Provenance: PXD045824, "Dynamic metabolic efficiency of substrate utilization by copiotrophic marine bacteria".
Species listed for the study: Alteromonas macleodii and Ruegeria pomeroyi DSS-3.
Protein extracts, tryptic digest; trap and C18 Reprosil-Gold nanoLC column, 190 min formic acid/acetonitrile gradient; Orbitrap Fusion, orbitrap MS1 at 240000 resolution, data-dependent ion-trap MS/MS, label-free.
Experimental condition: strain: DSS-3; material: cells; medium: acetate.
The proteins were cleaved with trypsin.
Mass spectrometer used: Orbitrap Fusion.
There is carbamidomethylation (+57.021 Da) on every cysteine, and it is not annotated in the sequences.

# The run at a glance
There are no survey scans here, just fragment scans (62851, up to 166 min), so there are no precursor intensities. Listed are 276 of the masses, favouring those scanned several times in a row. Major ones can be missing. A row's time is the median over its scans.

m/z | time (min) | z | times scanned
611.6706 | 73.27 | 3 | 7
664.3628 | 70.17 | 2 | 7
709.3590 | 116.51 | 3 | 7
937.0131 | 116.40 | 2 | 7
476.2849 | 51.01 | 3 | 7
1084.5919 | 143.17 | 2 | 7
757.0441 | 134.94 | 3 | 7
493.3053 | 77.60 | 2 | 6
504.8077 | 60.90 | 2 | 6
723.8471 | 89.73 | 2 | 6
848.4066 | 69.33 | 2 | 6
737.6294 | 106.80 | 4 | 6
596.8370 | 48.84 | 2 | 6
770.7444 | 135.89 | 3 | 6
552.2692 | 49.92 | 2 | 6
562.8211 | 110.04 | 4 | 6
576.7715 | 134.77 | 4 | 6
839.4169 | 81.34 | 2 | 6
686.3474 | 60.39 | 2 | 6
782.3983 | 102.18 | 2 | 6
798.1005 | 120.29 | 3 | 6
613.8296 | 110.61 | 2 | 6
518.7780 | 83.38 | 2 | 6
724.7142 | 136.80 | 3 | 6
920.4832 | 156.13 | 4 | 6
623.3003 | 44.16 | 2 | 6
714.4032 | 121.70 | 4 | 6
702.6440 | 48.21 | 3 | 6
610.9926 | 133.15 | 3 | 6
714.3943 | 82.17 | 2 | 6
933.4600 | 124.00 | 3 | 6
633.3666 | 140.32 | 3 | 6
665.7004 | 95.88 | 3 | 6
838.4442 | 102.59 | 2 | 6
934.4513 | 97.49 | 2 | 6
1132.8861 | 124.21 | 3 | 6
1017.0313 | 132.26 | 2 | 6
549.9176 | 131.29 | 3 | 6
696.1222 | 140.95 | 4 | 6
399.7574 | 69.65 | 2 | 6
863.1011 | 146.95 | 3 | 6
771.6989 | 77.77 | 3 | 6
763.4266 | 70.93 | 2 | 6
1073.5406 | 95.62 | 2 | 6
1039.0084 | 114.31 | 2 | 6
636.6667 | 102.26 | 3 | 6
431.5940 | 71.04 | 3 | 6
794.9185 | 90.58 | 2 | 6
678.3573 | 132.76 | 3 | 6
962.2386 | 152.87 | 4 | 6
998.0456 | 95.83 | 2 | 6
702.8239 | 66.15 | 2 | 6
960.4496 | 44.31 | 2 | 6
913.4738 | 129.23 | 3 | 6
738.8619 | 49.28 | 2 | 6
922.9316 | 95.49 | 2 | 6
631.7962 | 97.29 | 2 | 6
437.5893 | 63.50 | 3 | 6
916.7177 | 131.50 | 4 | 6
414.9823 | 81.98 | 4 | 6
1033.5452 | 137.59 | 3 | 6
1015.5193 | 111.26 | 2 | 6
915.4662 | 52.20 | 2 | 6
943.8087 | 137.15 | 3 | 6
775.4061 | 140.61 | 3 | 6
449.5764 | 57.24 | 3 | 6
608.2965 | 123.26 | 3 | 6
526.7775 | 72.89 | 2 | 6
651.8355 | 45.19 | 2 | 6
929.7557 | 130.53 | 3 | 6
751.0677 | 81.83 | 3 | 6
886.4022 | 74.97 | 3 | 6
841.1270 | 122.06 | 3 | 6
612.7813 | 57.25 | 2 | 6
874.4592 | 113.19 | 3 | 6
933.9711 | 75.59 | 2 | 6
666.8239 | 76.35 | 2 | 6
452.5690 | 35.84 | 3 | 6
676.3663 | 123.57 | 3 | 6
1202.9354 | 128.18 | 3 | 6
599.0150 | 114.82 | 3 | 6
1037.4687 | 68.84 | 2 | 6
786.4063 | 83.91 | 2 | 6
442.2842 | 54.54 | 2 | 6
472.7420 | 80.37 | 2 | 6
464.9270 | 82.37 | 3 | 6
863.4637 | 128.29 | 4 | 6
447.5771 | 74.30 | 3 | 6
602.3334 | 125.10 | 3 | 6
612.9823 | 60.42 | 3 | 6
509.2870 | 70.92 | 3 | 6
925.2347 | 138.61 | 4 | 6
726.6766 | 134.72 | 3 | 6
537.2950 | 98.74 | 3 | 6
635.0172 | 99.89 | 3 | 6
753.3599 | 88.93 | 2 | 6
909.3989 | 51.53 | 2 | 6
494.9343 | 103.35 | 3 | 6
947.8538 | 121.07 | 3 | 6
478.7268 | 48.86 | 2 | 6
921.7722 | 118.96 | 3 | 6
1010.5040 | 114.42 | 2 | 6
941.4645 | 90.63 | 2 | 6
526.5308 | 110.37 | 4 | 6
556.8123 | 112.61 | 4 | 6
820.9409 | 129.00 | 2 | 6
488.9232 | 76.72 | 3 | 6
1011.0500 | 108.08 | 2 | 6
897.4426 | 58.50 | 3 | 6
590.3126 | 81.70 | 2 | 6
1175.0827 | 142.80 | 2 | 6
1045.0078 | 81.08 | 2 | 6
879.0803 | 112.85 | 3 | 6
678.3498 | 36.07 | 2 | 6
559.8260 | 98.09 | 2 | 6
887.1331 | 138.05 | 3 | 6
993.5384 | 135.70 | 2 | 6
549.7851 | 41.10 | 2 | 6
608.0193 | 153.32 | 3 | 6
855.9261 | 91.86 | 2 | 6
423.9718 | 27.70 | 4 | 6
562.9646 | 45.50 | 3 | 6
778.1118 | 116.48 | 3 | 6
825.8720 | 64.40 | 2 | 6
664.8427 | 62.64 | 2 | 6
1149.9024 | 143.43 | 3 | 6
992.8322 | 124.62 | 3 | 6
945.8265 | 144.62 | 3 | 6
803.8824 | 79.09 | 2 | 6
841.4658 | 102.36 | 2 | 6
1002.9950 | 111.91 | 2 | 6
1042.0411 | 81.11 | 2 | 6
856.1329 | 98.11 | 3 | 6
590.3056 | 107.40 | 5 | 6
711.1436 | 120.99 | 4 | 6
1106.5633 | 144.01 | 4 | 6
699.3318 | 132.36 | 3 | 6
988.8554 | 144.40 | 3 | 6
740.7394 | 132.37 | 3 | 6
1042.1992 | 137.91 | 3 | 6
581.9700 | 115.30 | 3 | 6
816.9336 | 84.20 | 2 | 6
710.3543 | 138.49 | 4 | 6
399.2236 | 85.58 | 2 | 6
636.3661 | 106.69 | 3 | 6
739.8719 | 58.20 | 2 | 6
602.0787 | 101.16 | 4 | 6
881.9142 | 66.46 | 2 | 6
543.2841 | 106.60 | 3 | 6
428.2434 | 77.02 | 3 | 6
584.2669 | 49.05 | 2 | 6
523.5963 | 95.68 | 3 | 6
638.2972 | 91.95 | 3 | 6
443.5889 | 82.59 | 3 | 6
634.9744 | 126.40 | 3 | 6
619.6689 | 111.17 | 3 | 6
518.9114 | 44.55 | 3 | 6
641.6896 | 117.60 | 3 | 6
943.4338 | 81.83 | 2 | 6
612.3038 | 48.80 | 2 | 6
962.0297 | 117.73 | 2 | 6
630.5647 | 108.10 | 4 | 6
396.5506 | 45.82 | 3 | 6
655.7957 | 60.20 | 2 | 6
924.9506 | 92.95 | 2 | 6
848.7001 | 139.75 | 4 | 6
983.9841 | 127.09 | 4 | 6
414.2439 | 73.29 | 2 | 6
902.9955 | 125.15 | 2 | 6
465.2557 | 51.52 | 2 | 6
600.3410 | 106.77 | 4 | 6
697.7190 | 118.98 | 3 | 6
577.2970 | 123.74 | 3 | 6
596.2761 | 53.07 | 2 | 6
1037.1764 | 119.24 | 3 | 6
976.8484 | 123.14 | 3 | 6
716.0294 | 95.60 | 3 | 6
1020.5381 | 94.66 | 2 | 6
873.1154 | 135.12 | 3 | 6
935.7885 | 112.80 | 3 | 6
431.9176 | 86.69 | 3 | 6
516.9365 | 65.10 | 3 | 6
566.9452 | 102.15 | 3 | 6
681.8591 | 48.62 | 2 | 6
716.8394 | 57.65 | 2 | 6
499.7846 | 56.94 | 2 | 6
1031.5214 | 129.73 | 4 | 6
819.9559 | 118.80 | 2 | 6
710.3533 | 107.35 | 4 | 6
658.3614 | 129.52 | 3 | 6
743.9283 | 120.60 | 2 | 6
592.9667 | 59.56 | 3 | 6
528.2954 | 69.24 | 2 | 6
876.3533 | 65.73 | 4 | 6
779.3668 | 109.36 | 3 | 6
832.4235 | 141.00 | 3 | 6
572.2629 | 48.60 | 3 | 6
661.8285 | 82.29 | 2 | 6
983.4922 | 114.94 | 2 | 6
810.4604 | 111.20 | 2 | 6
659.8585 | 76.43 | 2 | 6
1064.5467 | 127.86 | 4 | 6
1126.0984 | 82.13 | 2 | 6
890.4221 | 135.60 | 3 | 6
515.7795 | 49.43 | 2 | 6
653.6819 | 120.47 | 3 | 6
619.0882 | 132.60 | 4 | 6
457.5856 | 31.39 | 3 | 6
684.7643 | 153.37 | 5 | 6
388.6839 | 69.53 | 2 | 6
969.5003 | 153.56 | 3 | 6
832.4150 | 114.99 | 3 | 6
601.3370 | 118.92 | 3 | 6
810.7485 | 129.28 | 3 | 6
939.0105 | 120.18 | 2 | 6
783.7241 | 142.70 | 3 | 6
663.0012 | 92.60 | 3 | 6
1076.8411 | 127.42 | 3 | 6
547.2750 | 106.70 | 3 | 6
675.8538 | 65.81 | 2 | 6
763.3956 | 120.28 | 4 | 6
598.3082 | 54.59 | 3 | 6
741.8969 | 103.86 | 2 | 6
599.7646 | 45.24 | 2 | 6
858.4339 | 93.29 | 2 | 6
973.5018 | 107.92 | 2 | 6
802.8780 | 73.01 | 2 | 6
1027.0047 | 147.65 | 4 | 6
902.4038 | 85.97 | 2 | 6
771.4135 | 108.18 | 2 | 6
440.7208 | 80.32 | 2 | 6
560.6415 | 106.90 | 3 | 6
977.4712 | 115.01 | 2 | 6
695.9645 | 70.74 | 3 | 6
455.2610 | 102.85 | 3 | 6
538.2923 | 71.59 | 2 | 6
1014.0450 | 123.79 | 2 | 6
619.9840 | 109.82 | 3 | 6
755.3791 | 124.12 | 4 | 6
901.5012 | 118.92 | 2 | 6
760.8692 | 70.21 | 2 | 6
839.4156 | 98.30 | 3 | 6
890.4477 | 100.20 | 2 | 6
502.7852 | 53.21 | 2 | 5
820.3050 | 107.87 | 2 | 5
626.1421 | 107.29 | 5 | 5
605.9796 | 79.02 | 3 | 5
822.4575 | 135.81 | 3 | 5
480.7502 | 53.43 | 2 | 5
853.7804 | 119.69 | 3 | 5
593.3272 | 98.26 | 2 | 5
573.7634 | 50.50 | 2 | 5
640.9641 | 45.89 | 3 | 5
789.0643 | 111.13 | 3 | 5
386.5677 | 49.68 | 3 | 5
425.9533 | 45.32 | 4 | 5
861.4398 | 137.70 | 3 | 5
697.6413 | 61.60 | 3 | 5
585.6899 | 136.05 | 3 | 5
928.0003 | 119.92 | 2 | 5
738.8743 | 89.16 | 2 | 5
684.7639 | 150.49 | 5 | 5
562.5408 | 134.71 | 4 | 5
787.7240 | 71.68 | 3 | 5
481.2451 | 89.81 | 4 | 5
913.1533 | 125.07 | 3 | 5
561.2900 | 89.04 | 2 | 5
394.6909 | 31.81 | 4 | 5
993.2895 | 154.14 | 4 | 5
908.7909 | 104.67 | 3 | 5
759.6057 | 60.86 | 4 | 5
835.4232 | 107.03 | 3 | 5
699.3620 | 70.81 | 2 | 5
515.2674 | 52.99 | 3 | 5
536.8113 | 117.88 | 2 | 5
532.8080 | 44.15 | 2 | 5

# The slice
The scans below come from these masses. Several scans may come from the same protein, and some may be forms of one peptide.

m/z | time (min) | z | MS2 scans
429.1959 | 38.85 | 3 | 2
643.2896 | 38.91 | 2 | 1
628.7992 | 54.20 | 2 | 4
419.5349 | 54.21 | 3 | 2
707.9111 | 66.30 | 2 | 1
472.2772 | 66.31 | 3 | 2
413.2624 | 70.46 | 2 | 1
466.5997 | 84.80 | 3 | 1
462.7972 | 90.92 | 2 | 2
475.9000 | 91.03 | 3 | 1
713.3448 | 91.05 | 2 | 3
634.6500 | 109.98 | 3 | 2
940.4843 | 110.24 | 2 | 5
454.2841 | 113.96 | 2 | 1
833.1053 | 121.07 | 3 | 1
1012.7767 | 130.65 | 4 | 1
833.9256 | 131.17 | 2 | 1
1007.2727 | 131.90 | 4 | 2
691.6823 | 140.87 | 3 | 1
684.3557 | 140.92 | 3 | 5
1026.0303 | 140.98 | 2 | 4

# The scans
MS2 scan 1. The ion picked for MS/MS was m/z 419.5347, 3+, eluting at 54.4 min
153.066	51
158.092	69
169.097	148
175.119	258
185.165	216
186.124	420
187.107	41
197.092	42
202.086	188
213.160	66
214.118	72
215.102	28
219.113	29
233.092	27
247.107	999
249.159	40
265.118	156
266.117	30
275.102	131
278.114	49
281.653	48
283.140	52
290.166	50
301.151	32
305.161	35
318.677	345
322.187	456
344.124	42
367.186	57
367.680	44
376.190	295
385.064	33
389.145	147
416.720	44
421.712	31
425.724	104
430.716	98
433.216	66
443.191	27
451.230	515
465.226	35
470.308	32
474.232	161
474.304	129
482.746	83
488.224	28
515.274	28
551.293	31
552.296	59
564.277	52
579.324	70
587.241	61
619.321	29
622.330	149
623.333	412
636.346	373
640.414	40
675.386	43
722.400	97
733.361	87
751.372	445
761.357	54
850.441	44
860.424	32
Assigned peaks: 451.230 = y3+ | 322.187 = y2+ | 751.372 = y6+ | 186.124 = int GK | 636.346 = y5+ | 318.677 = y5++ | 376.190 = y6++ | 175.119 = y1+ | 474.232 = y8-NH3++ | 265.118 = a2+ | 389.145 = b3-H2O+ | 275.102 = b2-H2O+ | 425.724 = y7++ | 733.361 = y6-H2O+ | 482.746 = y8++ | 214.118 = int NV | 579.324 = y4+ | 158.092 = y1-NH3+ | 433.216 = y3-H2O+ | 367.186 = y6-H2O++ | 564.277 = y9++ | 290.166 = y4++ | 278.114 = int YN | 281.653 = y4-NH3++ | 850.441 = y7+ | 416.720 = y7-H2O++ | 367.680 = y6-NH3++ | 187.107 = int VD-CO | 305.161 = y2-NH3+ | 301.151 = int DGK | 619.321 = y5-NH3+ | 215.102 = int VD
Possible peptides:
1. EYNVDGKEFR | 99%

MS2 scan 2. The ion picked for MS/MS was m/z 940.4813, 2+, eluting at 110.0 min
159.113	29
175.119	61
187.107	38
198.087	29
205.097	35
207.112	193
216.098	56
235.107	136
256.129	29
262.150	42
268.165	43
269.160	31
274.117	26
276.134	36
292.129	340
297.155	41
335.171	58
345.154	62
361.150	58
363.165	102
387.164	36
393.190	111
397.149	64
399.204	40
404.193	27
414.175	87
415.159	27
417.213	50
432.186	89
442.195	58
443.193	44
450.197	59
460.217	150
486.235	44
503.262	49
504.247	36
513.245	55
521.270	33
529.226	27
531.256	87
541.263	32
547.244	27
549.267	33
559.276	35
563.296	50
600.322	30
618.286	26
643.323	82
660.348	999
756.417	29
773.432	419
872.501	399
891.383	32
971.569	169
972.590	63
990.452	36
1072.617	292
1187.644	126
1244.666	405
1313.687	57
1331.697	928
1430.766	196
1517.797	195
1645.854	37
Assigned peaks: 660.348 = y6+ | 1331.697 = y13+ | 773.432 = y7+ | 1244.666 = y12+ | 872.501 = y8+ | 292.129 = b3+ | 1072.617 = y10+ | 1430.766 = y14+ | 1517.797 = y15+ | 207.112 = a2+ | 971.569 = y9+ | 235.107 = b2+ | 1187.644 = y11+ | 393.190 = y3+ | 363.165 = b4+ | 432.186 = b5-H2O+ | 531.256 = b6-H2O+ | 643.323 = y6-NH3+ | 345.154 = b4-H2O+ | 175.119 = y1+ | 450.197 = b5+ | 335.171 = a4+ | 1313.687 = y13-H2O+ | 216.098 = int GAS | 563.296 = y5+ | 486.235 = int PGIMS | 268.165 = int LPG | 262.150 = y2+ | 399.204 = int PGIM | 187.107 = int SV | 1645.854 = y17+ | 276.134 = int FGA | 990.452 = b11-H2O+ | 205.097 = int FG | 549.267 = b6+ | 521.270 = a6+ | 891.383 = b10-H2O+ | 159.113 = int SV-CO | 198.087 = int GAS-H2O | 274.117 = b3-H2O+ | 618.286 = b7-H2O+
Possible peptides:
1. SFGASVSGDTVVLPGIMSR | 99%

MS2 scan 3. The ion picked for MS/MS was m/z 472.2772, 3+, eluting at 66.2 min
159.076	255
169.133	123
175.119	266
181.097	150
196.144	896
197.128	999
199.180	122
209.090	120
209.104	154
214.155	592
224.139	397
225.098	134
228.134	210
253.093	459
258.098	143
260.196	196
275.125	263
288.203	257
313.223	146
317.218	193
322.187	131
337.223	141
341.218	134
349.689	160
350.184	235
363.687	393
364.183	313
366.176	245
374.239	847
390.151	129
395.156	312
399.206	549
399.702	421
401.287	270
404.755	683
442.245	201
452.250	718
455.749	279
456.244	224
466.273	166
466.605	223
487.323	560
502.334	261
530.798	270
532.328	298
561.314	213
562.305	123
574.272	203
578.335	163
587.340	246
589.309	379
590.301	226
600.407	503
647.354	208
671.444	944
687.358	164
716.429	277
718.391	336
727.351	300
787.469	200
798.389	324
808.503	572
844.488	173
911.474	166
Assigned peaks: 671.444 = y7+ | 374.239 = y4+ | 452.250 = b4-H2O+ | 404.755 = y8++ | 214.155 = a2+ | 808.503 = y8+ | 487.323 = y5+ | 399.206 = b7-H2O++ | 600.407 = y6+ | 253.093 = int DH | 399.702 = b7-NH3++ | 224.139 = b2-H2O+ | 363.687 = b6-H2O++ | 589.309 = b5-H2O+ | 798.389 = b7-NH3+ | 364.183 = b6-NH3++ | 727.351 = b6-NH3+ | 455.749 = b8-H2O++ | 530.798 = y10++ | 275.125 = int HH | 587.340 = y11++ | 366.176 = int IDH | 456.244 = b8-NH3++ | 466.605 = precursor-NH3+++ | 228.134 = int IGG | 260.196 = y2+ | 317.218 = y3+ | 466.273 = precursor-H2O+++ | 911.474 = b8-NH3+ | 578.335 = y11-H2O++ | 209.104 = int HA | 337.223 = b3-H2O+ | 225.098 = int DH-CO | 341.218 = int LIGG | 322.187 = int HAL | 390.151 = int DHH
Possible peptides:
1. QIIDHHALIGGLK | 99%

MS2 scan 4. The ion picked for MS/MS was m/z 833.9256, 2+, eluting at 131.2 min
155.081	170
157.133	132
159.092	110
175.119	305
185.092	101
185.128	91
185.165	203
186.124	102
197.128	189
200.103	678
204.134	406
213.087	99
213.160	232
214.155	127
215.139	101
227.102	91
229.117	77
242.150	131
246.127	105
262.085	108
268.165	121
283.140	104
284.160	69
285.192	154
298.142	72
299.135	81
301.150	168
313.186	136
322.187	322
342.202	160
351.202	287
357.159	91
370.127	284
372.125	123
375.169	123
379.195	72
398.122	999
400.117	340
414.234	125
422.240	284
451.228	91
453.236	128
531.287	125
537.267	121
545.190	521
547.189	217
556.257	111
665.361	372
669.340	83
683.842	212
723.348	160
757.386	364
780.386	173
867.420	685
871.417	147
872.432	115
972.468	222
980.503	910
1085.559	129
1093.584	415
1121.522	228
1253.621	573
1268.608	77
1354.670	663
Assigned peaks: 980.503 = y8+ | 867.420 = y7+ | 200.103 = b3+ | 1354.670 = y11+ | 1253.621 = y10+ | 1093.584 = y9+ | 665.361 = y5+ | 322.187 = y2+ | 175.119 = y1+ | 780.386 = y6+ | 285.192 = a4+ | 313.186 = b4+ | 414.234 = b5+ | 375.169 = int LTC | 556.257 = b6-H2O+ | 451.228 = y3+ | 357.159 = int LTC-H2O | 669.340 = b7-H2O+
Possible peptides:
1. GAALTCILSDTLEFR | 99%

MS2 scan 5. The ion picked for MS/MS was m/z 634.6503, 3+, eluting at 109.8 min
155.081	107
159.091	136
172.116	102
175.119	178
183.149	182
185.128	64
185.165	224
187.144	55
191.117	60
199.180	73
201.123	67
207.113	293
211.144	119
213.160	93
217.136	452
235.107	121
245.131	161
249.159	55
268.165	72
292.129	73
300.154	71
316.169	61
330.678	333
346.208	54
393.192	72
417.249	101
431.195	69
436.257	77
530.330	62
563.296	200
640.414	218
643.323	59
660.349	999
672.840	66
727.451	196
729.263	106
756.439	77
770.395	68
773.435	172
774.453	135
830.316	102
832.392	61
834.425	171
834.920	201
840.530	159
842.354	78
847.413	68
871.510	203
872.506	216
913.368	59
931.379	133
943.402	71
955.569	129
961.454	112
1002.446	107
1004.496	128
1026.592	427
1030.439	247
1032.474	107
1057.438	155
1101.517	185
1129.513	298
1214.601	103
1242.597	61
Against scan 2, the neutral mass is about 21.98 Da heavier. The peaks in common include that scan's b2+, b3+, y1+, y3+, y5+, y6+, y7+ and y8+.
Assigned peaks: 660.349 = y6+ | 330.678 = y6++ | 1129.513 = b12+ | 207.113 = a2+ | 1030.439 = b11+ | 185.165 = int VL-CO | 872.506 = y8+ | 834.920 = y17++ iso1 | 563.296 = y5+ | 1101.517 = a12+ | 183.149 = int LP-CO | 175.119 = y1+ | 773.435 = y7+ | 834.425 = y17++ | 245.131 = y4-NH3++ | 931.379 = b10+ | 235.107 = b2+ | 211.144 = int LP | 1002.446 = a11+ | 155.081 = int PG | 1214.601 = a13+ | 213.160 = int VL | 292.129 = b3+ | 393.192 = y3+ | 268.165 = int LPG | 770.395 = y15++ | 201.123 = int TV | 1242.597 = b13+ | 913.368 = b10-H2O+ | 643.323 = y6-NH3+
Possible peptides:
1. SFGASVSGDTVVLPGIMSR with a sodium ion in place of a proton (+21.982 Da) (unlocalised) | 90%

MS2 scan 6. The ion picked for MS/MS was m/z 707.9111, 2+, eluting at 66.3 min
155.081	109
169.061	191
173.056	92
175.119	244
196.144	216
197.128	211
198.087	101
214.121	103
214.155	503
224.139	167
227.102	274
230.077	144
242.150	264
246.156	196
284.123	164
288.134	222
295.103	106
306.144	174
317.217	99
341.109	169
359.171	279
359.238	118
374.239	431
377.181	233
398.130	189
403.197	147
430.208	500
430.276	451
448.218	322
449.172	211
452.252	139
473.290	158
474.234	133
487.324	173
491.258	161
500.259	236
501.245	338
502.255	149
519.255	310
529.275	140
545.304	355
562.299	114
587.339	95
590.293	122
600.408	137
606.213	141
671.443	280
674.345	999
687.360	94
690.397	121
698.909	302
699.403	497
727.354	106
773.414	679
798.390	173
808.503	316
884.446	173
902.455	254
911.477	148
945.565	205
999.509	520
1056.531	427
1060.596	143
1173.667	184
The same neutral mass as scan 3, at another charge and at about the same time. Shared peaks include that scan's y3+, y4+, y5+, y6+, y7+, y8+ and y11++.
Assigned peaks: 214.155 = a2+ | 699.403 = precursor-NH3++ | 374.239 = y4+ | 808.503 = y8+ | 698.909 = precursor-H2O++ | 671.443 = y7+ | 242.150 = b2+ | 945.565 = y9+ | 1173.667 = y11+ | 487.324 = y5+ | 798.390 = b7-NH3+ | 224.139 = b2-H2O+ | 473.290 = y9++ | 911.477 = b8-NH3+ | 1060.596 = y10+ | 452.252 = b4-H2O+ | 600.408 = y6+ | 590.293 = b5-NH3+ | 727.354 = b6-NH3+ | 317.217 = y3+ | 587.339 = y11++
Possible peptides:
1. QIIDHHALIGGLK | 99%
Probable co-eluting peptide: EGGDGPEVEDALAR (2+), giving 175.119 = y1+ | 246.156 = y2+ | 359.238 = y3+ | 430.276 = y4+ | 545.304 = y5+ | 674.345 = y6+ | 773.414 = y7+ | 902.455 = y8+ | 999.509 = y9+ | 1056.531 = y10+

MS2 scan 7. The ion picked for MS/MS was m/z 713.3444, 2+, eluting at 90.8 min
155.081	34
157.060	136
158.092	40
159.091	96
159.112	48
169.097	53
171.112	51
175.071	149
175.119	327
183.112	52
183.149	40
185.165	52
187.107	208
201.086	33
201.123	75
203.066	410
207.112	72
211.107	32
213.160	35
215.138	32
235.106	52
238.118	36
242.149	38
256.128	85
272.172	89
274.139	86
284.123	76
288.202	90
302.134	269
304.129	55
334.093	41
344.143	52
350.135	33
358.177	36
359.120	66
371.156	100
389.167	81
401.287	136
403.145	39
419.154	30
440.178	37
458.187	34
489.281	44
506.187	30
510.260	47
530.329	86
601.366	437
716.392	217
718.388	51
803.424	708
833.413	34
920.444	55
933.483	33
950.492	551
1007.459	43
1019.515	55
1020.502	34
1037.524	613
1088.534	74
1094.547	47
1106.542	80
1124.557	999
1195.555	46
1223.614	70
Assigned peaks: 1124.557 = y10+ | 803.424 = y7+ | 1037.524 = y9+ | 950.492 = y8+ | 601.366 = y5+ | 203.066 = b2+ | 175.119 = y1+ | 302.134 = b3+ | 716.392 = y6+ | 187.107 = int VS | 175.071 = a2+ | 401.287 = y3+ | 371.156 = b4-H2O+ | 288.202 = y2+ | 274.139 = a3+ | 530.329 = y4+ | 389.167 = b4+ | 1106.542 = y10-H2O+ | 284.123 = b3-H2O+ | 207.112 = int SF-CO | 1223.614 = y11+ | 1019.515 = y9-H2O+ | 169.097 = int VS-H2O | 235.106 = int SF | 159.112 = int VS-CO | 510.260 = y9-H2O++ | 158.092 = y1-NH3+ | 403.145 = int SDAE | 1020.502 = y9-NH3+ | 458.187 = b5-H2O+ | 350.135 = int FSD | 201.086 = int AE
Possible peptides:
1. SDVSSFSDAELLR | 99%

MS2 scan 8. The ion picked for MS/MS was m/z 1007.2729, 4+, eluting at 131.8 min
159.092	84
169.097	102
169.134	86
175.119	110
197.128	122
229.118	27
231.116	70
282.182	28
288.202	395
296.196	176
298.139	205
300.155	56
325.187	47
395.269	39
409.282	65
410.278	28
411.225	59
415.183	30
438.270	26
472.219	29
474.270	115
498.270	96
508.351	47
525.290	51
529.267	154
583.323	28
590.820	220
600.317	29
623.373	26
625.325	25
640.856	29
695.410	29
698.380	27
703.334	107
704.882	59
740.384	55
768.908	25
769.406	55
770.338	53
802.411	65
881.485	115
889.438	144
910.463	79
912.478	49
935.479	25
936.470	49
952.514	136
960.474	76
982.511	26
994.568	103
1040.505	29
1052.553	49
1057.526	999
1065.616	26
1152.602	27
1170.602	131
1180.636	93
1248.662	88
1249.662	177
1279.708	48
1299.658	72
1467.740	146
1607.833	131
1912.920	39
Assigned peaks: 1057.526 = y10+ | 288.202 = y2+ | 590.820 = b11++ | 298.139 = int PAE | 296.196 = int PVV | 529.267 = y10++ | 1467.740 = y14+ | 889.438 = y8+ | 1170.602 = y11+ | 1607.833 = b16+ | 197.128 = int PV | 474.270 = y4+ | 881.485 = b8+ | 175.119 = y1+ | 703.334 = y6+ | 994.568 = b9+ | 169.097 = int PA | 1180.636 = b11+ | 169.134 = int PV-CO | 159.092 = imm(W) | 960.474 = y9+ | 1299.658 = y12+ | 409.282 = int PVVI | 802.411 = y7+ | 411.225 = int PAEL | 704.882 = b13++ | 300.155 = int IAD | 740.384 = b14++ | 1279.708 = b12+ | 325.187 = int GAPV | 508.351 = int PVVIV | 415.183 = int ADVE | 600.317 = b5+ | 472.219 = b4+ | 1040.505 = y10-NH3+ | 282.182 = int PAI | 410.278 = int KPAI | 229.118 = int LD | 1152.602 = y11-H2O+ | 1065.616 = b10+ | 623.373 = int PVVIVD | 768.908 = b15++
Possible peptides:
1. WGLDKPAIIADVEAGAPVVIVDTNNPAELPASVNDADIR | 99%

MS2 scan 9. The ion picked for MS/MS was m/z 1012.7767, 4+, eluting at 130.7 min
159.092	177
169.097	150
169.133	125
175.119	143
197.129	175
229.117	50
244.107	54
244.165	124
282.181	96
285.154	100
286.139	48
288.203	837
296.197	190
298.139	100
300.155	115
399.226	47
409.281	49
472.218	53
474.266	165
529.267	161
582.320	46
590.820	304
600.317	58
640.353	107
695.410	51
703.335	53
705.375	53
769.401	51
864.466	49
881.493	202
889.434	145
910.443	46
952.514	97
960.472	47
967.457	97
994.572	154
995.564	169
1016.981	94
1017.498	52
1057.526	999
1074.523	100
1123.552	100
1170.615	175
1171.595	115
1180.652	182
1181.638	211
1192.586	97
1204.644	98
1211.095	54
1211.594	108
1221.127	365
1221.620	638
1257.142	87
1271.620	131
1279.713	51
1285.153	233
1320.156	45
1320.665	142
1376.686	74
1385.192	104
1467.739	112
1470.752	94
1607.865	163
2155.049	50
Against scan 8, this peptide measures about 22.02 Da heavier. Recurring here: that scan's y4+, y6+, y8+, y9+, y10+, y10++, y11+ and y14+.
Assigned peaks: 1057.526 = y10+ | 288.203 = y2+ | 1221.620 = y23++ iso1 | 1221.127 = y23++ | 590.820 = b11++ | 1285.153 = y25++ | 881.493 = b8+ | 296.197 = int PVV | 1180.652 = b11+ | 159.092 = imm(W) | 1170.615 = y11+ | 197.129 = int PV | 474.266 = y4+ | 1607.865 = b16+ | 529.267 = y10++ | 994.572 = b9+ | 169.097 = int PA | 889.434 = y8+ | 175.119 = y1+ | 1320.665 = y26++ | 169.133 = int PV-CO | 300.155 = int IAD | 1467.739 = y14+ | 640.353 = b12++ | 1385.192 = y27++ | 298.139 = int PAE | 967.457 = y18++ | 282.181 = int PAI | 1016.981 = y19++ | 1376.686 = y27-NH3++ | 600.317 = b5+ | 244.107 = b2+ | 703.335 = y6+ | 472.218 = b4+ | 1279.713 = b12+ | 229.117 = int LD | 864.466 = b8-NH3+ | 409.281 = int PVVI | 286.139 = int GLD | 399.226 = int IADV | 960.472 = y9+
Possible peptides:
1. WGLDKPAIIADVEAGAPVVIVDTNNPAELPASVNDADIR with a sodium ion in place of a proton (+21.982 Da) (unlocalised) | 90%

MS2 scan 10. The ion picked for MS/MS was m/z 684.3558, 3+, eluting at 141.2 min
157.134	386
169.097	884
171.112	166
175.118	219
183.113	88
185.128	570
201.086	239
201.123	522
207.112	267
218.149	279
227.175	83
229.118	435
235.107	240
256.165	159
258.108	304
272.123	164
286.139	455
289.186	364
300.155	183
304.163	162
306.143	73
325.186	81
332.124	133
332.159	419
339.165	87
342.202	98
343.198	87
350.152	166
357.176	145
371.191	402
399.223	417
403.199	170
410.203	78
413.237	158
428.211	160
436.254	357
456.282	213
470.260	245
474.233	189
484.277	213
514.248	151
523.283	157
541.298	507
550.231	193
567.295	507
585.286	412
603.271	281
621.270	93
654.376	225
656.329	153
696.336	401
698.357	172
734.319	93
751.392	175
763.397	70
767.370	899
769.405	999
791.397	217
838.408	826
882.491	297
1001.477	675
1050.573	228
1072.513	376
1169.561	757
Assigned peaks: 769.405 = b8+ | 767.370 = y7+ | 169.097 = int PA | 838.408 = y8+ | 1169.561 = y11+ | 1001.477 = y9+ | 185.128 = b2+ | 201.123 = y2-NH3+ | 541.298 = b6+ | 567.295 = y5+ | 286.139 = int DLG | 229.118 = int DL | 332.159 = int PAY | 399.223 = int DLGI | 585.286 = y11++ | 371.191 = b4+ | 696.336 = y6+ | 157.134 = a2+ | 1072.513 = y10+ | 289.186 = y3+ | 436.254 = y4+ | 258.108 = int AAD | 882.491 = b9+ | 603.271 = int PAYAAE | 218.149 = y2+ | 207.112 = int AY-CO | 235.107 = int AY | 201.086 = int AE | 1050.573 = b11+ | 654.376 = b7+ | 456.282 = a5+ | 484.277 = b5+ | 474.233 = int PAYAA | 300.155 = int ADL | 751.392 = b8-H2O+ | 403.199 = int PAYA | 171.112 = int LG | 350.152 = int MFA | 272.123 = int AAE | 256.165 = b3+ | 523.283 = b6-H2O+ | 357.176 = int ADLG | 332.124 = int AEM | 342.202 = int IDI | 343.198 = a4+ | 306.143 = int AYA
Possible peptides:
1. LAADLGIDIPAYAAEMFAAK | 99%

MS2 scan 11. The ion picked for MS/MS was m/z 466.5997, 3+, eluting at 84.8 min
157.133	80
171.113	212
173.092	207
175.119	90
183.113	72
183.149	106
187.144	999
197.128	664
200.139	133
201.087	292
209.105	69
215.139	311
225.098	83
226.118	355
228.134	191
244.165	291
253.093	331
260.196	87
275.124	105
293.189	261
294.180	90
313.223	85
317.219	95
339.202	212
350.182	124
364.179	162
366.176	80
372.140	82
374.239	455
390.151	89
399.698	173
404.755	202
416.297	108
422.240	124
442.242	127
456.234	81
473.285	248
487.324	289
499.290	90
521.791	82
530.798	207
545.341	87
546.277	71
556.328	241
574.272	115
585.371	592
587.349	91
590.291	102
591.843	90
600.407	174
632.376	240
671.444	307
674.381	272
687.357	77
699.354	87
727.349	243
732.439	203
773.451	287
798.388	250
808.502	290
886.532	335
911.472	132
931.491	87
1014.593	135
Against scan 6, this peptide measures about 17.03 Da lighter. The peaks in common include scan 6's y3+, y4+, y5+, y6+, y7+, y8+ and y9++.
Assigned peaks: 197.128 = a2+ | 374.239 = y4+ | 671.444 = y7+ | 244.165 = y5++ | 808.502 = y8+ | 487.324 = y5+ | 798.388 = b7+ | 473.285 = y9++ | 727.349 = b6+ | 530.798 = y10++ | 404.755 = y8++ | 228.134 = int IGG | 600.407 = y6+ | 399.698 = b7++ | 364.179 = b6++ | 911.472 = b8+ | 590.291 = b5+ | 317.219 = y3+ | 390.151 = int DHH | 699.354 = a6+ | 260.196 = y2+ | 521.791 = y10-H2O++ | 366.176 = int IDH
Possible peptides:
1. [Gln->pyro-Glu]-QIIDHHALIGGLK | 99%
Probable co-eluting peptide: TLAPQLVEELRK (3+), giving 215.139 = b2+ | 416.297 = y3+ | 545.341 = y4+ | 674.381 = y5+ | 773.451 = y6+ | 886.532 = y7+ | 1014.593 = y8+

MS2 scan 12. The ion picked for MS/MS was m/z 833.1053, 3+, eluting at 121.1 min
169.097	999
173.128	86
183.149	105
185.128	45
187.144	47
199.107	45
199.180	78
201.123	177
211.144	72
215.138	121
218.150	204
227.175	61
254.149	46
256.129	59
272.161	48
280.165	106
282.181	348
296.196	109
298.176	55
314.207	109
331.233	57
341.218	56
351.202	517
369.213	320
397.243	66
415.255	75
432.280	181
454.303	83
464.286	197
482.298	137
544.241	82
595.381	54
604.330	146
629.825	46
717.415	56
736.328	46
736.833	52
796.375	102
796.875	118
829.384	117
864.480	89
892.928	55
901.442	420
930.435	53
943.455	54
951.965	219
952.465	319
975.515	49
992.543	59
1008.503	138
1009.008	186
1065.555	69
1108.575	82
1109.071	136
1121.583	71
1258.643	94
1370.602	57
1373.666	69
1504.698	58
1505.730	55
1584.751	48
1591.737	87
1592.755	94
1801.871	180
Assigned peaks: none made
Possible peptides: unidentified

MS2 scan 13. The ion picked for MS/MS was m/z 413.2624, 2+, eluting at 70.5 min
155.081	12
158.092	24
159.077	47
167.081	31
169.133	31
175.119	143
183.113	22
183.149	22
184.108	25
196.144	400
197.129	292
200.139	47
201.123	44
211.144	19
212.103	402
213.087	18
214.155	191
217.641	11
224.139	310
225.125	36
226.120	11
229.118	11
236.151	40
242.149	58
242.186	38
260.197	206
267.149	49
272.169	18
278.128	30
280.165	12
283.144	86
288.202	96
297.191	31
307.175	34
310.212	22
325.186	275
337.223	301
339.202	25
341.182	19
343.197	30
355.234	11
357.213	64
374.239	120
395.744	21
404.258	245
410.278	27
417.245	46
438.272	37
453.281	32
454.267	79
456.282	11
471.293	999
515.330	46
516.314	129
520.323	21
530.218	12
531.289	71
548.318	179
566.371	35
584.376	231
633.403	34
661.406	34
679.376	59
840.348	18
Assigned peaks: 471.293 = y4+ | 212.103 = int PN | 224.139 = b2-H2O+ | 337.223 = b3-H2O+ | 325.186 = int IPN | 404.258 = precursor-H2O++ | 584.376 = y5+ | 260.197 = y2+ | 214.155 = a2+ | 548.318 = b5-H2O+ | 374.239 = y3+ | 454.267 = y4-NH3+ | 357.213 = y3-NH3+ | 242.149 = b2+ | 236.151 = y4++ | 242.186 = y2-H2O+ | 438.272 = int IIPN | 225.125 = b2-NH3+ | 661.406 = b6-H2O+ | 453.281 = y4-H2O+ | 184.108 = int PN-CO | 183.149 = int IP-CO | 211.144 = int IP | 355.234 = b3+
Possible peptides:
1. QIIPNLK | 95%

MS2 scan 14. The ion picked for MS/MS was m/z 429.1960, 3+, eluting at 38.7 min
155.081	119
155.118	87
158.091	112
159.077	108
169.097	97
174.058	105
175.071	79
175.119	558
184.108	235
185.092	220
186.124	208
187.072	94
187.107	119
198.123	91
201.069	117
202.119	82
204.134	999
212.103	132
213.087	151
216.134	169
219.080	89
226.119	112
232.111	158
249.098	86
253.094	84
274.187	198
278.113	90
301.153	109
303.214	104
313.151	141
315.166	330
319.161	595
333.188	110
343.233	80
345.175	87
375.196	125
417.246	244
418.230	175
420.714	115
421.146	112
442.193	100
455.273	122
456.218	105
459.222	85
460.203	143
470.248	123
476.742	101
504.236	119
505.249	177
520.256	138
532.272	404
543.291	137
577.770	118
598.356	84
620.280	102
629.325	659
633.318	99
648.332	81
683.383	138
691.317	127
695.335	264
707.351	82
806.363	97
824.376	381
Assigned peaks: 204.134 = y2+ | 319.161 = y3+ | 532.272 = y5+ | 824.376 = y7+ | 695.335 = y6+ | 186.124 = y2-H2O+ | 418.230 = y4+ | 460.203 = int DSKE | 520.256 = y9++ | 187.107 = y2-NH3+ | 577.770 = y10++ | 301.153 = y3-H2O+ | 476.742 = y8++ | 806.363 = y7-H2O+ | 219.080 = a2+ | 345.175 = int SKE
Possible peptides:
1. MDSKEYNVDGK | 99%

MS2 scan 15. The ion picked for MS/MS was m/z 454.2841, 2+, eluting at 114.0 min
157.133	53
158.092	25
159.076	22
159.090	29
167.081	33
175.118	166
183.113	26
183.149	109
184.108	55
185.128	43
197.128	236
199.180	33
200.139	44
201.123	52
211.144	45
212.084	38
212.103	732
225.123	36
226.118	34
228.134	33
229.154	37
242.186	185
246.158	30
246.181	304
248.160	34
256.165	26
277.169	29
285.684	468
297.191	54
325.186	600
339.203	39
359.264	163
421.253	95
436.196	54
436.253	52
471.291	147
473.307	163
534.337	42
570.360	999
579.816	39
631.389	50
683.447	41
Assigned peaks: 570.360 = y5+ | 212.103 = int PN | 325.186 = int IPN | 285.684 = y5++ | 246.181 = y2+ | 197.128 = a2+ | 242.186 = int LK | 359.264 = y3+ | 473.307 = y4+ | 183.149 = int IP-CO | 184.108 = int PN-CO | 211.144 = int IP | 200.139 = int NL-CO | 683.447 = y6+ | 229.154 = y2-NH3+ | 225.123 = b2+ | 228.134 = int NL | 277.169 = y5-NH3++
Possible peptides:
1. [Gln->pyro-Glu]-QIIPNLKV | 99%

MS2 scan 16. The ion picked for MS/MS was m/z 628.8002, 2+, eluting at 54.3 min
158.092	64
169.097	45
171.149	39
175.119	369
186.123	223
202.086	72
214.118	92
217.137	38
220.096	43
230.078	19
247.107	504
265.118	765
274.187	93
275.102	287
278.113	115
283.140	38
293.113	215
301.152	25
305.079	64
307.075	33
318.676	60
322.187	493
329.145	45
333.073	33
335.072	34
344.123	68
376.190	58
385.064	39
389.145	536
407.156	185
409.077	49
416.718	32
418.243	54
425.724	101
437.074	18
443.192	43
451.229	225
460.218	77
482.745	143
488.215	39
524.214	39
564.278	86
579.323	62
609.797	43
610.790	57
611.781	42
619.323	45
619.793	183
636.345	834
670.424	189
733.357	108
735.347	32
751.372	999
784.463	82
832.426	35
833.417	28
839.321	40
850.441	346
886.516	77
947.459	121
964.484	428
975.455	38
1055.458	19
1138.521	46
Same neutral mass as scan 1, at another charge and at about the same time. Recurring here: scan 1's y5+, y5++, y6+, y6++, y7+, y7++, y8++ and y9++.
Assigned peaks: 751.372 = y6+ | 636.345 = y5+ | 265.118 = a2+ | 389.145 = b3-H2O+ | 322.187 = y2+ | 964.484 = y8+ | 175.119 = y1+ | 850.441 = y7+ | 275.102 = b2-H2O+ | 451.229 = y3+ | 186.123 = int GK | 293.113 = b2+ | 407.156 = b3+ | 619.793 = precursor-H2O++ | 482.745 = y8++ | 947.459 = y8-NH3+ | 278.113 = int YN | 733.357 = y6-H2O+ | 425.724 = y7++ | 214.118 = int NV | 564.278 = y9++ | 158.092 = y1-NH3+ | 579.323 = y4+ | 318.676 = y5++ | 376.190 = y6++ | 329.145 = int NVD | 619.323 = y5-NH3+ | 488.215 = b4-H2O+ | 832.426 = y7-H2O+ | 416.718 = y7-H2O++ | 833.417 = y7-NH3+ | 301.152 = int DGK
Possible peptides:
1. EYNVDGKEFR | 99%

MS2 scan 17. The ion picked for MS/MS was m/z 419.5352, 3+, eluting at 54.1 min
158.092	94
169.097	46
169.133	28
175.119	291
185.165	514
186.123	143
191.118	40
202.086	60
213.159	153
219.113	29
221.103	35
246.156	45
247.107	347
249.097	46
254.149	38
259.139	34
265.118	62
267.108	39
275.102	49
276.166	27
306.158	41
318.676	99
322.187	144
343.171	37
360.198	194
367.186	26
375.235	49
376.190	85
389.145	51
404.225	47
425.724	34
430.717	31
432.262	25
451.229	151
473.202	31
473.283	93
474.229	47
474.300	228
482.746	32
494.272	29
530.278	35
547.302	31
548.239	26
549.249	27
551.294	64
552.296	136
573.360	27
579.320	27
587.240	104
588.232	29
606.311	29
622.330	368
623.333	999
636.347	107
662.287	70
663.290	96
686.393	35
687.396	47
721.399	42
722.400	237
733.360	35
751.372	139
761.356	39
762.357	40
Same precursor as scan 1 and at about the same time. Shared peaks include that scan's y3+, y4+, y5+, y5++, y6+, y6++, y7++ and y8++.
Assigned peaks: 175.119 = y1+ | 451.229 = y3+ | 322.187 = y2+ | 751.372 = y6+ | 636.347 = y5+ | 318.676 = y5++ | 158.092 = y1-NH3+ | 376.190 = y6++ | 265.118 = a2+ | 389.145 = b3-H2O+ | 275.102 = b2-H2O+ | 474.229 = y8-NH3++ | 733.360 = y6-H2O+ | 425.724 = y7++ | 482.746 = y8++ | 579.320 = y4+ | 367.186 = y6-H2O++
Possible peptides:
1. EYNVDGKEFR | 99%

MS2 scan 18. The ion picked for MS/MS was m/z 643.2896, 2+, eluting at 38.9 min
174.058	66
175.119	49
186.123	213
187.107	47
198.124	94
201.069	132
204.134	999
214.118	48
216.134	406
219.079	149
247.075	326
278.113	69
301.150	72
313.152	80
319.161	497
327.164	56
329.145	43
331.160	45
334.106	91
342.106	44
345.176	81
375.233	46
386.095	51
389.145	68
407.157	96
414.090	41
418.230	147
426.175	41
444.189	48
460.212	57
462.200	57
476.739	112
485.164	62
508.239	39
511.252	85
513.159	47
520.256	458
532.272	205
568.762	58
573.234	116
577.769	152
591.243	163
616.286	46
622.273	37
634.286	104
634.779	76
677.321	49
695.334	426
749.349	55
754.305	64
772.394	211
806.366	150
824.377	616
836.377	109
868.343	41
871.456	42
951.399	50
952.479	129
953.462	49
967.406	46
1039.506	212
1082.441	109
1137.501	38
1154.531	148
The same neutral mass as scan 14, in a different charge state and at about the same time. Recurring here: scan 14's y3+, y4+, y5+, y6+, y7+, y8++, y9++ and y10++.
Assigned peaks: 204.134 = y2+ | 824.377 = y7+ | 319.161 = y3+ | 520.256 = y9++ | 695.334 = y6+ | 216.134 = int SK | 247.075 = b2+ | 186.123 = y2-H2O+ | 1039.506 = y9+ | 532.272 = y5+ | 591.243 = b5+ | 577.769 = y10++ | 806.366 = y7-H2O+ | 219.079 = a2+ | 1154.531 = y10+ | 418.230 = y4+ | 952.479 = y8+ | 573.234 = b5-H2O+ | 476.739 = y8++ | 1082.441 = b9+ | 634.286 = precursor-H2O++ | 407.157 = int EYN | 198.124 = int SK-H2O | 334.106 = b3+ | 511.252 = y9-H2O++ | 345.176 = int SKE | 313.152 = int DSK-H2O | 634.779 = precursor-NH3++ | 301.150 = y3-H2O+ | 278.113 = int YN | 389.145 = int EYN-H2O | 754.305 = b6+ | 568.762 = y10-H2O++ | 462.200 = b4+ | 327.164 = int SKE-H2O | 677.321 = y6-H2O+ | 214.118 = int NV | 444.189 = b4-H2O+ | 187.107 = y2-NH3+ | 331.160 = int DSK | 329.145 = int NVD | 868.343 = b7+ | 508.239 = int SKEY | 1137.501 = y10-NH3+
Possible peptides:
1. MDSKEYNVDGK | 99%

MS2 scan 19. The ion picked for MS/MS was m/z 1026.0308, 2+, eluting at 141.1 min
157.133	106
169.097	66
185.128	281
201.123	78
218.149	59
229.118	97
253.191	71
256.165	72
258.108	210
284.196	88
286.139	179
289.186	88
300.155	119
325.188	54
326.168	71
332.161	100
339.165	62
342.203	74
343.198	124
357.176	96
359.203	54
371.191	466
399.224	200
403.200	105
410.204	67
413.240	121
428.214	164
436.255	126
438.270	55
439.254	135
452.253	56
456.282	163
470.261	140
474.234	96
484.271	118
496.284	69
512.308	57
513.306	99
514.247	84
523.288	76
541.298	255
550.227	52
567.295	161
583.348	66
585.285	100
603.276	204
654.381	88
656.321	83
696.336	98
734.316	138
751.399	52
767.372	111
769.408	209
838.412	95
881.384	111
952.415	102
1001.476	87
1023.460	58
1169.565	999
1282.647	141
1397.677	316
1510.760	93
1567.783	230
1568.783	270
The same neutral mass as scan 10, at another charge and at about the same time. Recurring here: scan 10's y4+, y5+, y6+, y7+, y8+, y9+, y11+ and y11++.
Assigned peaks: 1169.565 = y11+ | 371.191 = b4+ | 1397.677 = y13+ | 185.128 = b2+ | 1568.783 = y15+ iso1 | 541.298 = b6+ | 1567.783 = y15+ | 258.108 = int AAD | 769.408 = b8+ | 603.276 = int PAYAAE | 399.224 = int DLGI | 286.139 = int DLG | 456.282 = a5+ | 567.295 = y5+ | 1282.647 = y12+ | 439.254 = int IDIP | 436.255 = y4+ | 343.198 = a4+ | 300.155 = int ADL | 484.271 = b5+ | 767.372 = y7+ | 157.133 = a2+ | 403.200 = int PAYA | 332.161 = int PAY | 585.285 = y11++ | 513.306 = a6+ | 696.336 = y6+ | 229.118 = int DL | 474.234 = int PAYAA | 357.176 = int ADLG | 838.412 = y8+ | 1510.760 = y14+ | 284.196 = int LGI | 289.186 = y3+ | 654.381 = b7+ | 1001.476 = y9+ | 201.123 = y2-NH3+ | 523.288 = b6-H2O+ | 342.203 = int IDI | 256.165 = b3+ | 326.168 = int DIP | 169.097 = int PA | 218.149 = y2+ | 751.399 = b8-H2O+
Possible peptides:
1. LAADLGIDIPAYAAEMFAAK | 99%

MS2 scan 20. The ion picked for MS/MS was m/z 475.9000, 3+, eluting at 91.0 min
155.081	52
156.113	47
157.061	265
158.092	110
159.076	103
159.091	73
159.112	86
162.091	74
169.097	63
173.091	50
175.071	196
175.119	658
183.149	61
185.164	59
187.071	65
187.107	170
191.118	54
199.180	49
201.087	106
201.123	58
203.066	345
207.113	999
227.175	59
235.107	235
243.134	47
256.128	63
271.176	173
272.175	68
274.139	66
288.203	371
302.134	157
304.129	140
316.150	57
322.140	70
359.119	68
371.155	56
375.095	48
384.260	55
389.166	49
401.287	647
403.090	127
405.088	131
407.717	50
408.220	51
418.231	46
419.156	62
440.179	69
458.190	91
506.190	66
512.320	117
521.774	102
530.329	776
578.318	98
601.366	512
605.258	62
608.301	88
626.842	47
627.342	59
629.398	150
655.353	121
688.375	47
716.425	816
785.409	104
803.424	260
The same neutral mass as scan 7, at another charge and at about the same time. Recurring here: that scan's b3+, b4+, y1+, y2+, y3+, y4+, y5+ and y7+.
Assigned peaks: 207.113 = int SF-CO | 530.329 = y4+ | 175.119 = y1+ | 401.287 = y3+ | 601.366 = y5+ | 288.203 = y2+ | 203.066 = b2+ | 803.424 = y7+ | 235.107 = int SF | 175.071 = a2+ | 271.176 = y2-NH3+ | 187.107 = int VS | 302.134 = b3+ | 304.129 = int SSF-H2O | 512.320 = y4-H2O+ | 158.092 = y1-NH3+ | 201.087 = int AE | 785.409 = y7-H2O+ | 159.076 = int DA-CO | 458.190 = b5-H2O+ | 159.112 = int VS-CO | 322.140 = int SSF | 274.139 = a3+ | 187.071 = int DA | 169.097 = int VS-H2O | 605.258 = b6-H2O+ | 227.175 = int LL | 371.155 = b4-H2O+ | 384.260 = y3-NH3+ | 173.091 = int AE-CO | 199.180 = int LL-CO | 389.166 = b4+ | 243.134 = int EL
Possible peptides:
1. SDVSSFSDAELLR | 99%

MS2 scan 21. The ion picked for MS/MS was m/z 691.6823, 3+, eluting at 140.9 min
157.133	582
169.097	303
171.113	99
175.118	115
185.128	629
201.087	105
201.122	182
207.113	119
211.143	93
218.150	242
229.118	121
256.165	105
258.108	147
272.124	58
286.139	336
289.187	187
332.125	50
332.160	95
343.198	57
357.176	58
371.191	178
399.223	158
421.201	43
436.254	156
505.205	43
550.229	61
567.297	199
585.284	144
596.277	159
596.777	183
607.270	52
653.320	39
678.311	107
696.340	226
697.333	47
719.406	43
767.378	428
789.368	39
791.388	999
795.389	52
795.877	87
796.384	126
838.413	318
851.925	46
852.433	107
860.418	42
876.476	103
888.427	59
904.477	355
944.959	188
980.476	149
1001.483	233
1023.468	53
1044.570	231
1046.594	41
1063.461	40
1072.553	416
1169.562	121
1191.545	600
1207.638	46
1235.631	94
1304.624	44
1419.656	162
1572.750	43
Compared with scan 19, the neutral mass is about 21.98 Da heavier. The peaks in common include scan 19's y4+, y5+, y6+, y7+, y8+, y9+, y11+ and y11++. Shifted by that mass: that scan's b8+ to 791.388, y13+ to 1419.656.
Assigned peaks: 791.388 = b8+ | 185.128 = b2+ | 157.133 = a2+ | 767.378 = y7+ | 1072.553 = b11+ | 904.477 = b9+ | 286.139 = int DLG | 838.413 = y8+ | 169.097 = int PA | 218.150 = y2+ | 1001.483 = y9+ | 1044.570 = a11+ | 696.340 = y6+ | 567.297 = y5+ | 944.959 = y18++ | 289.187 = y3+ | 201.122 = y2-NH3+ | 371.191 = b4+ | 1419.656 = y13+ | 399.223 = int DLGI | 436.254 = y4+ | 980.476 = y19++ | 258.108 = int AAD | 585.284 = y11++ | 229.118 = int DL | 1169.562 = y11+ | 256.165 = b3+ | 201.087 = int AE | 876.476 = a9+ | 171.113 = int LG | 332.160 = int PAY | 1235.631 = b12+ | 211.143 = int IP | 272.124 = int AAE | 357.176 = int ADLG | 343.198 = a4+ | 795.389 = y15++ | 332.125 = int AEM | 851.925 = y16++ | 1207.638 = a12+ | 1572.750 = y15-NH3+
Possible peptides:
1. LAADLGIDIPAYAAEMFAAK with a sodium ion in place of a proton (+21.982 Da); the site is not settled | 90%

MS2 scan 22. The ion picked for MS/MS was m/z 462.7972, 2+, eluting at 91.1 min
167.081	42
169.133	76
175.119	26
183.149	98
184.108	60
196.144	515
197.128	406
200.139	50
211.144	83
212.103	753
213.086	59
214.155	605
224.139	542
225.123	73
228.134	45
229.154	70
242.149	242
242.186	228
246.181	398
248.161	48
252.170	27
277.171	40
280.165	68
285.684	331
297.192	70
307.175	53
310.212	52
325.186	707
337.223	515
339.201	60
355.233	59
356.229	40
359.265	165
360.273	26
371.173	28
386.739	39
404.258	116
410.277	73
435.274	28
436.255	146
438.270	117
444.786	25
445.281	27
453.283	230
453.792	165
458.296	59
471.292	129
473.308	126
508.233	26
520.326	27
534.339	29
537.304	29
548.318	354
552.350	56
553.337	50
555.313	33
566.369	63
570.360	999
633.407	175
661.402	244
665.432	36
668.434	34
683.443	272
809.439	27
Relative to scan 15, the neutral mass is about 17.03 Da heavier. Shared peaks include that scan's y2+, y3+, y4+, y5+, y5++ and y6+. Moved by the same mass: scan 15's b2+ to 242.149.
Assigned peaks: 570.360 = y5+ | 212.103 = int PN | 325.186 = int IPN | 214.155 = a2+ | 224.139 = b2-H2O+ | 337.223 = b3-H2O+ | 246.181 = y2+ | 548.318 = b5-H2O+ | 285.684 = y5++ | 683.443 = y6+ | 661.402 = b6-H2O+ | 242.149 = b2+ | 453.283 = int PNLK | 242.186 = int LK | 453.792 = precursor-H2O++ | 359.265 = y3+ | 473.308 = y4+ | 438.270 = int IIPN | 404.258 = b7++ | 183.149 = int IP-CO | 211.144 = int IP | 225.123 = b2-NH3+ | 229.154 = y2-NH3+ | 184.108 = int PN-CO | 355.233 = b3+ | 553.337 = y5-NH3+ | 200.139 = int NL-CO | 228.134 = int NL | 277.171 = y5-NH3++ | 356.229 = int NLK
Possible peptides:
1. QIIPNLKV | 99%

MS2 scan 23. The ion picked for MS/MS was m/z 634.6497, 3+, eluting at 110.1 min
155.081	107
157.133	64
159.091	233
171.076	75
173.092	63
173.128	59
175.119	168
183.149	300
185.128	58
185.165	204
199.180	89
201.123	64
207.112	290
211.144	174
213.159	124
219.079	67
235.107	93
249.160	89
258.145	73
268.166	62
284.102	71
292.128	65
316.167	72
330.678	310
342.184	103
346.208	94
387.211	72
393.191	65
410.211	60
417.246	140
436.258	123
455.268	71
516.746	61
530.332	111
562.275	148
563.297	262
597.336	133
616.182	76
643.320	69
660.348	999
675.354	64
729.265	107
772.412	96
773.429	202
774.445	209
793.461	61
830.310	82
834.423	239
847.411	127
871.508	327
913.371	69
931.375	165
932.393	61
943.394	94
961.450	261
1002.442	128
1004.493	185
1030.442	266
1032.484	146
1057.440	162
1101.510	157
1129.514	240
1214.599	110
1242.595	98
Same precursor as scan 5 and at about the same time. The peaks in common include scan 5's b13+, y1+, y3+, y5+, y6+, y6++, y7+ and y17++.
Assigned peaks: 660.348 = y6+ | 330.678 = y6++ | 207.112 = a2+ | 1030.442 = b11+ | 563.297 = y5+ | 1129.514 = b12+ | 834.423 = y17++ | 773.429 = y7+ | 175.119 = y1+ | 931.375 = b10+ | 1101.510 = a12+ | 1002.442 = a11+ | 1214.599 = a13+ | 1242.595 = b13+ | 235.107 = b2+ | 258.145 = int ASV | 643.320 = y6-NH3+ | 913.371 = b10-H2O+ | 393.191 = y3+ | 292.128 = b3+ | 268.166 = int LPG
Possible peptides:
1. SFGASVSGDTVVLPGIMSR with a sodium ion in place of a proton (+21.982 Da); the site is not settled | 90%

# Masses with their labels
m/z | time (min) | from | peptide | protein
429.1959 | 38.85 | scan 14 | MDSKEYNVDGK | ppaC
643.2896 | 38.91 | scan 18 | MDSKEYNVDGK | ppaC
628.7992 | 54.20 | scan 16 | EYNVDGKEFR | ppaC
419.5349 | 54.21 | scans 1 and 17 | EYNVDGKEFR | ppaC
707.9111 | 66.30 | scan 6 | QIIDHHALIGGLK | ppaC
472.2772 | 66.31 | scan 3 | QIIDHHALIGGLK | ppaC
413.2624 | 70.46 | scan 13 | QIIPNLK | ppaC
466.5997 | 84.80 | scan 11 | [Gln->pyro-Glu]-QIIDHHALIGGLK | ppaC
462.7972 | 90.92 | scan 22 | QIIPNLKV | ppaC
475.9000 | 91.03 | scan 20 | SDVSSFSDAELLR | ppaC
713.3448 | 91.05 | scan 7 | SDVSSFSDAELLR | ppaC
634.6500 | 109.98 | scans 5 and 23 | SFGASVSGDTVVLPGIMSR + a sodium ion in place of a proton (+21.982 Da) (site open) | ppaC
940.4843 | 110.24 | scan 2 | SFGASVSGDTVVLPGIMSR | ppaC
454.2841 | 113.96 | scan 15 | [Gln->pyro-Glu]-QIIPNLKV | ppaC
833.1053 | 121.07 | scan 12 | unassigned | -
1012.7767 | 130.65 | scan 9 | WGLDKPAIIADVEAGAPVVIVDTNNPAELPASVNDADIR with a sodium ion in place of a proton (+21.982 Da); the site is not settled | ppaC
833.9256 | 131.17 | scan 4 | GAALTCILSDTLEFR | ppaC
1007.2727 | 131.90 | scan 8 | WGLDKPAIIADVEAGAPVVIVDTNNPAELPASVNDADIR | ppaC
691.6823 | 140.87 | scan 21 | LAADLGIDIPAYAAEMFAAK plus a sodium ion in place of a proton (+21.982 Da), site not determined | ppaC
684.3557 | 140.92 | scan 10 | LAADLGIDIPAYAAEMFAAK | ppaC
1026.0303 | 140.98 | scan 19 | LAADLGIDIPAYAAEMFAAK | ppaC

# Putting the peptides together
- Scans 1, 2, 3, 4, 5, 6, 7, 8, 9, 10, 11, 13, 14, 15, 16, 17, 18, 19, 20, 21, 22 and 23: 10 peptides of inorganic diphosphatase (ppaC, Q5LNQ6). These scans cover residues 53-104, 140-154, 169-215, 278-296 and 299-306 of its 306 residues.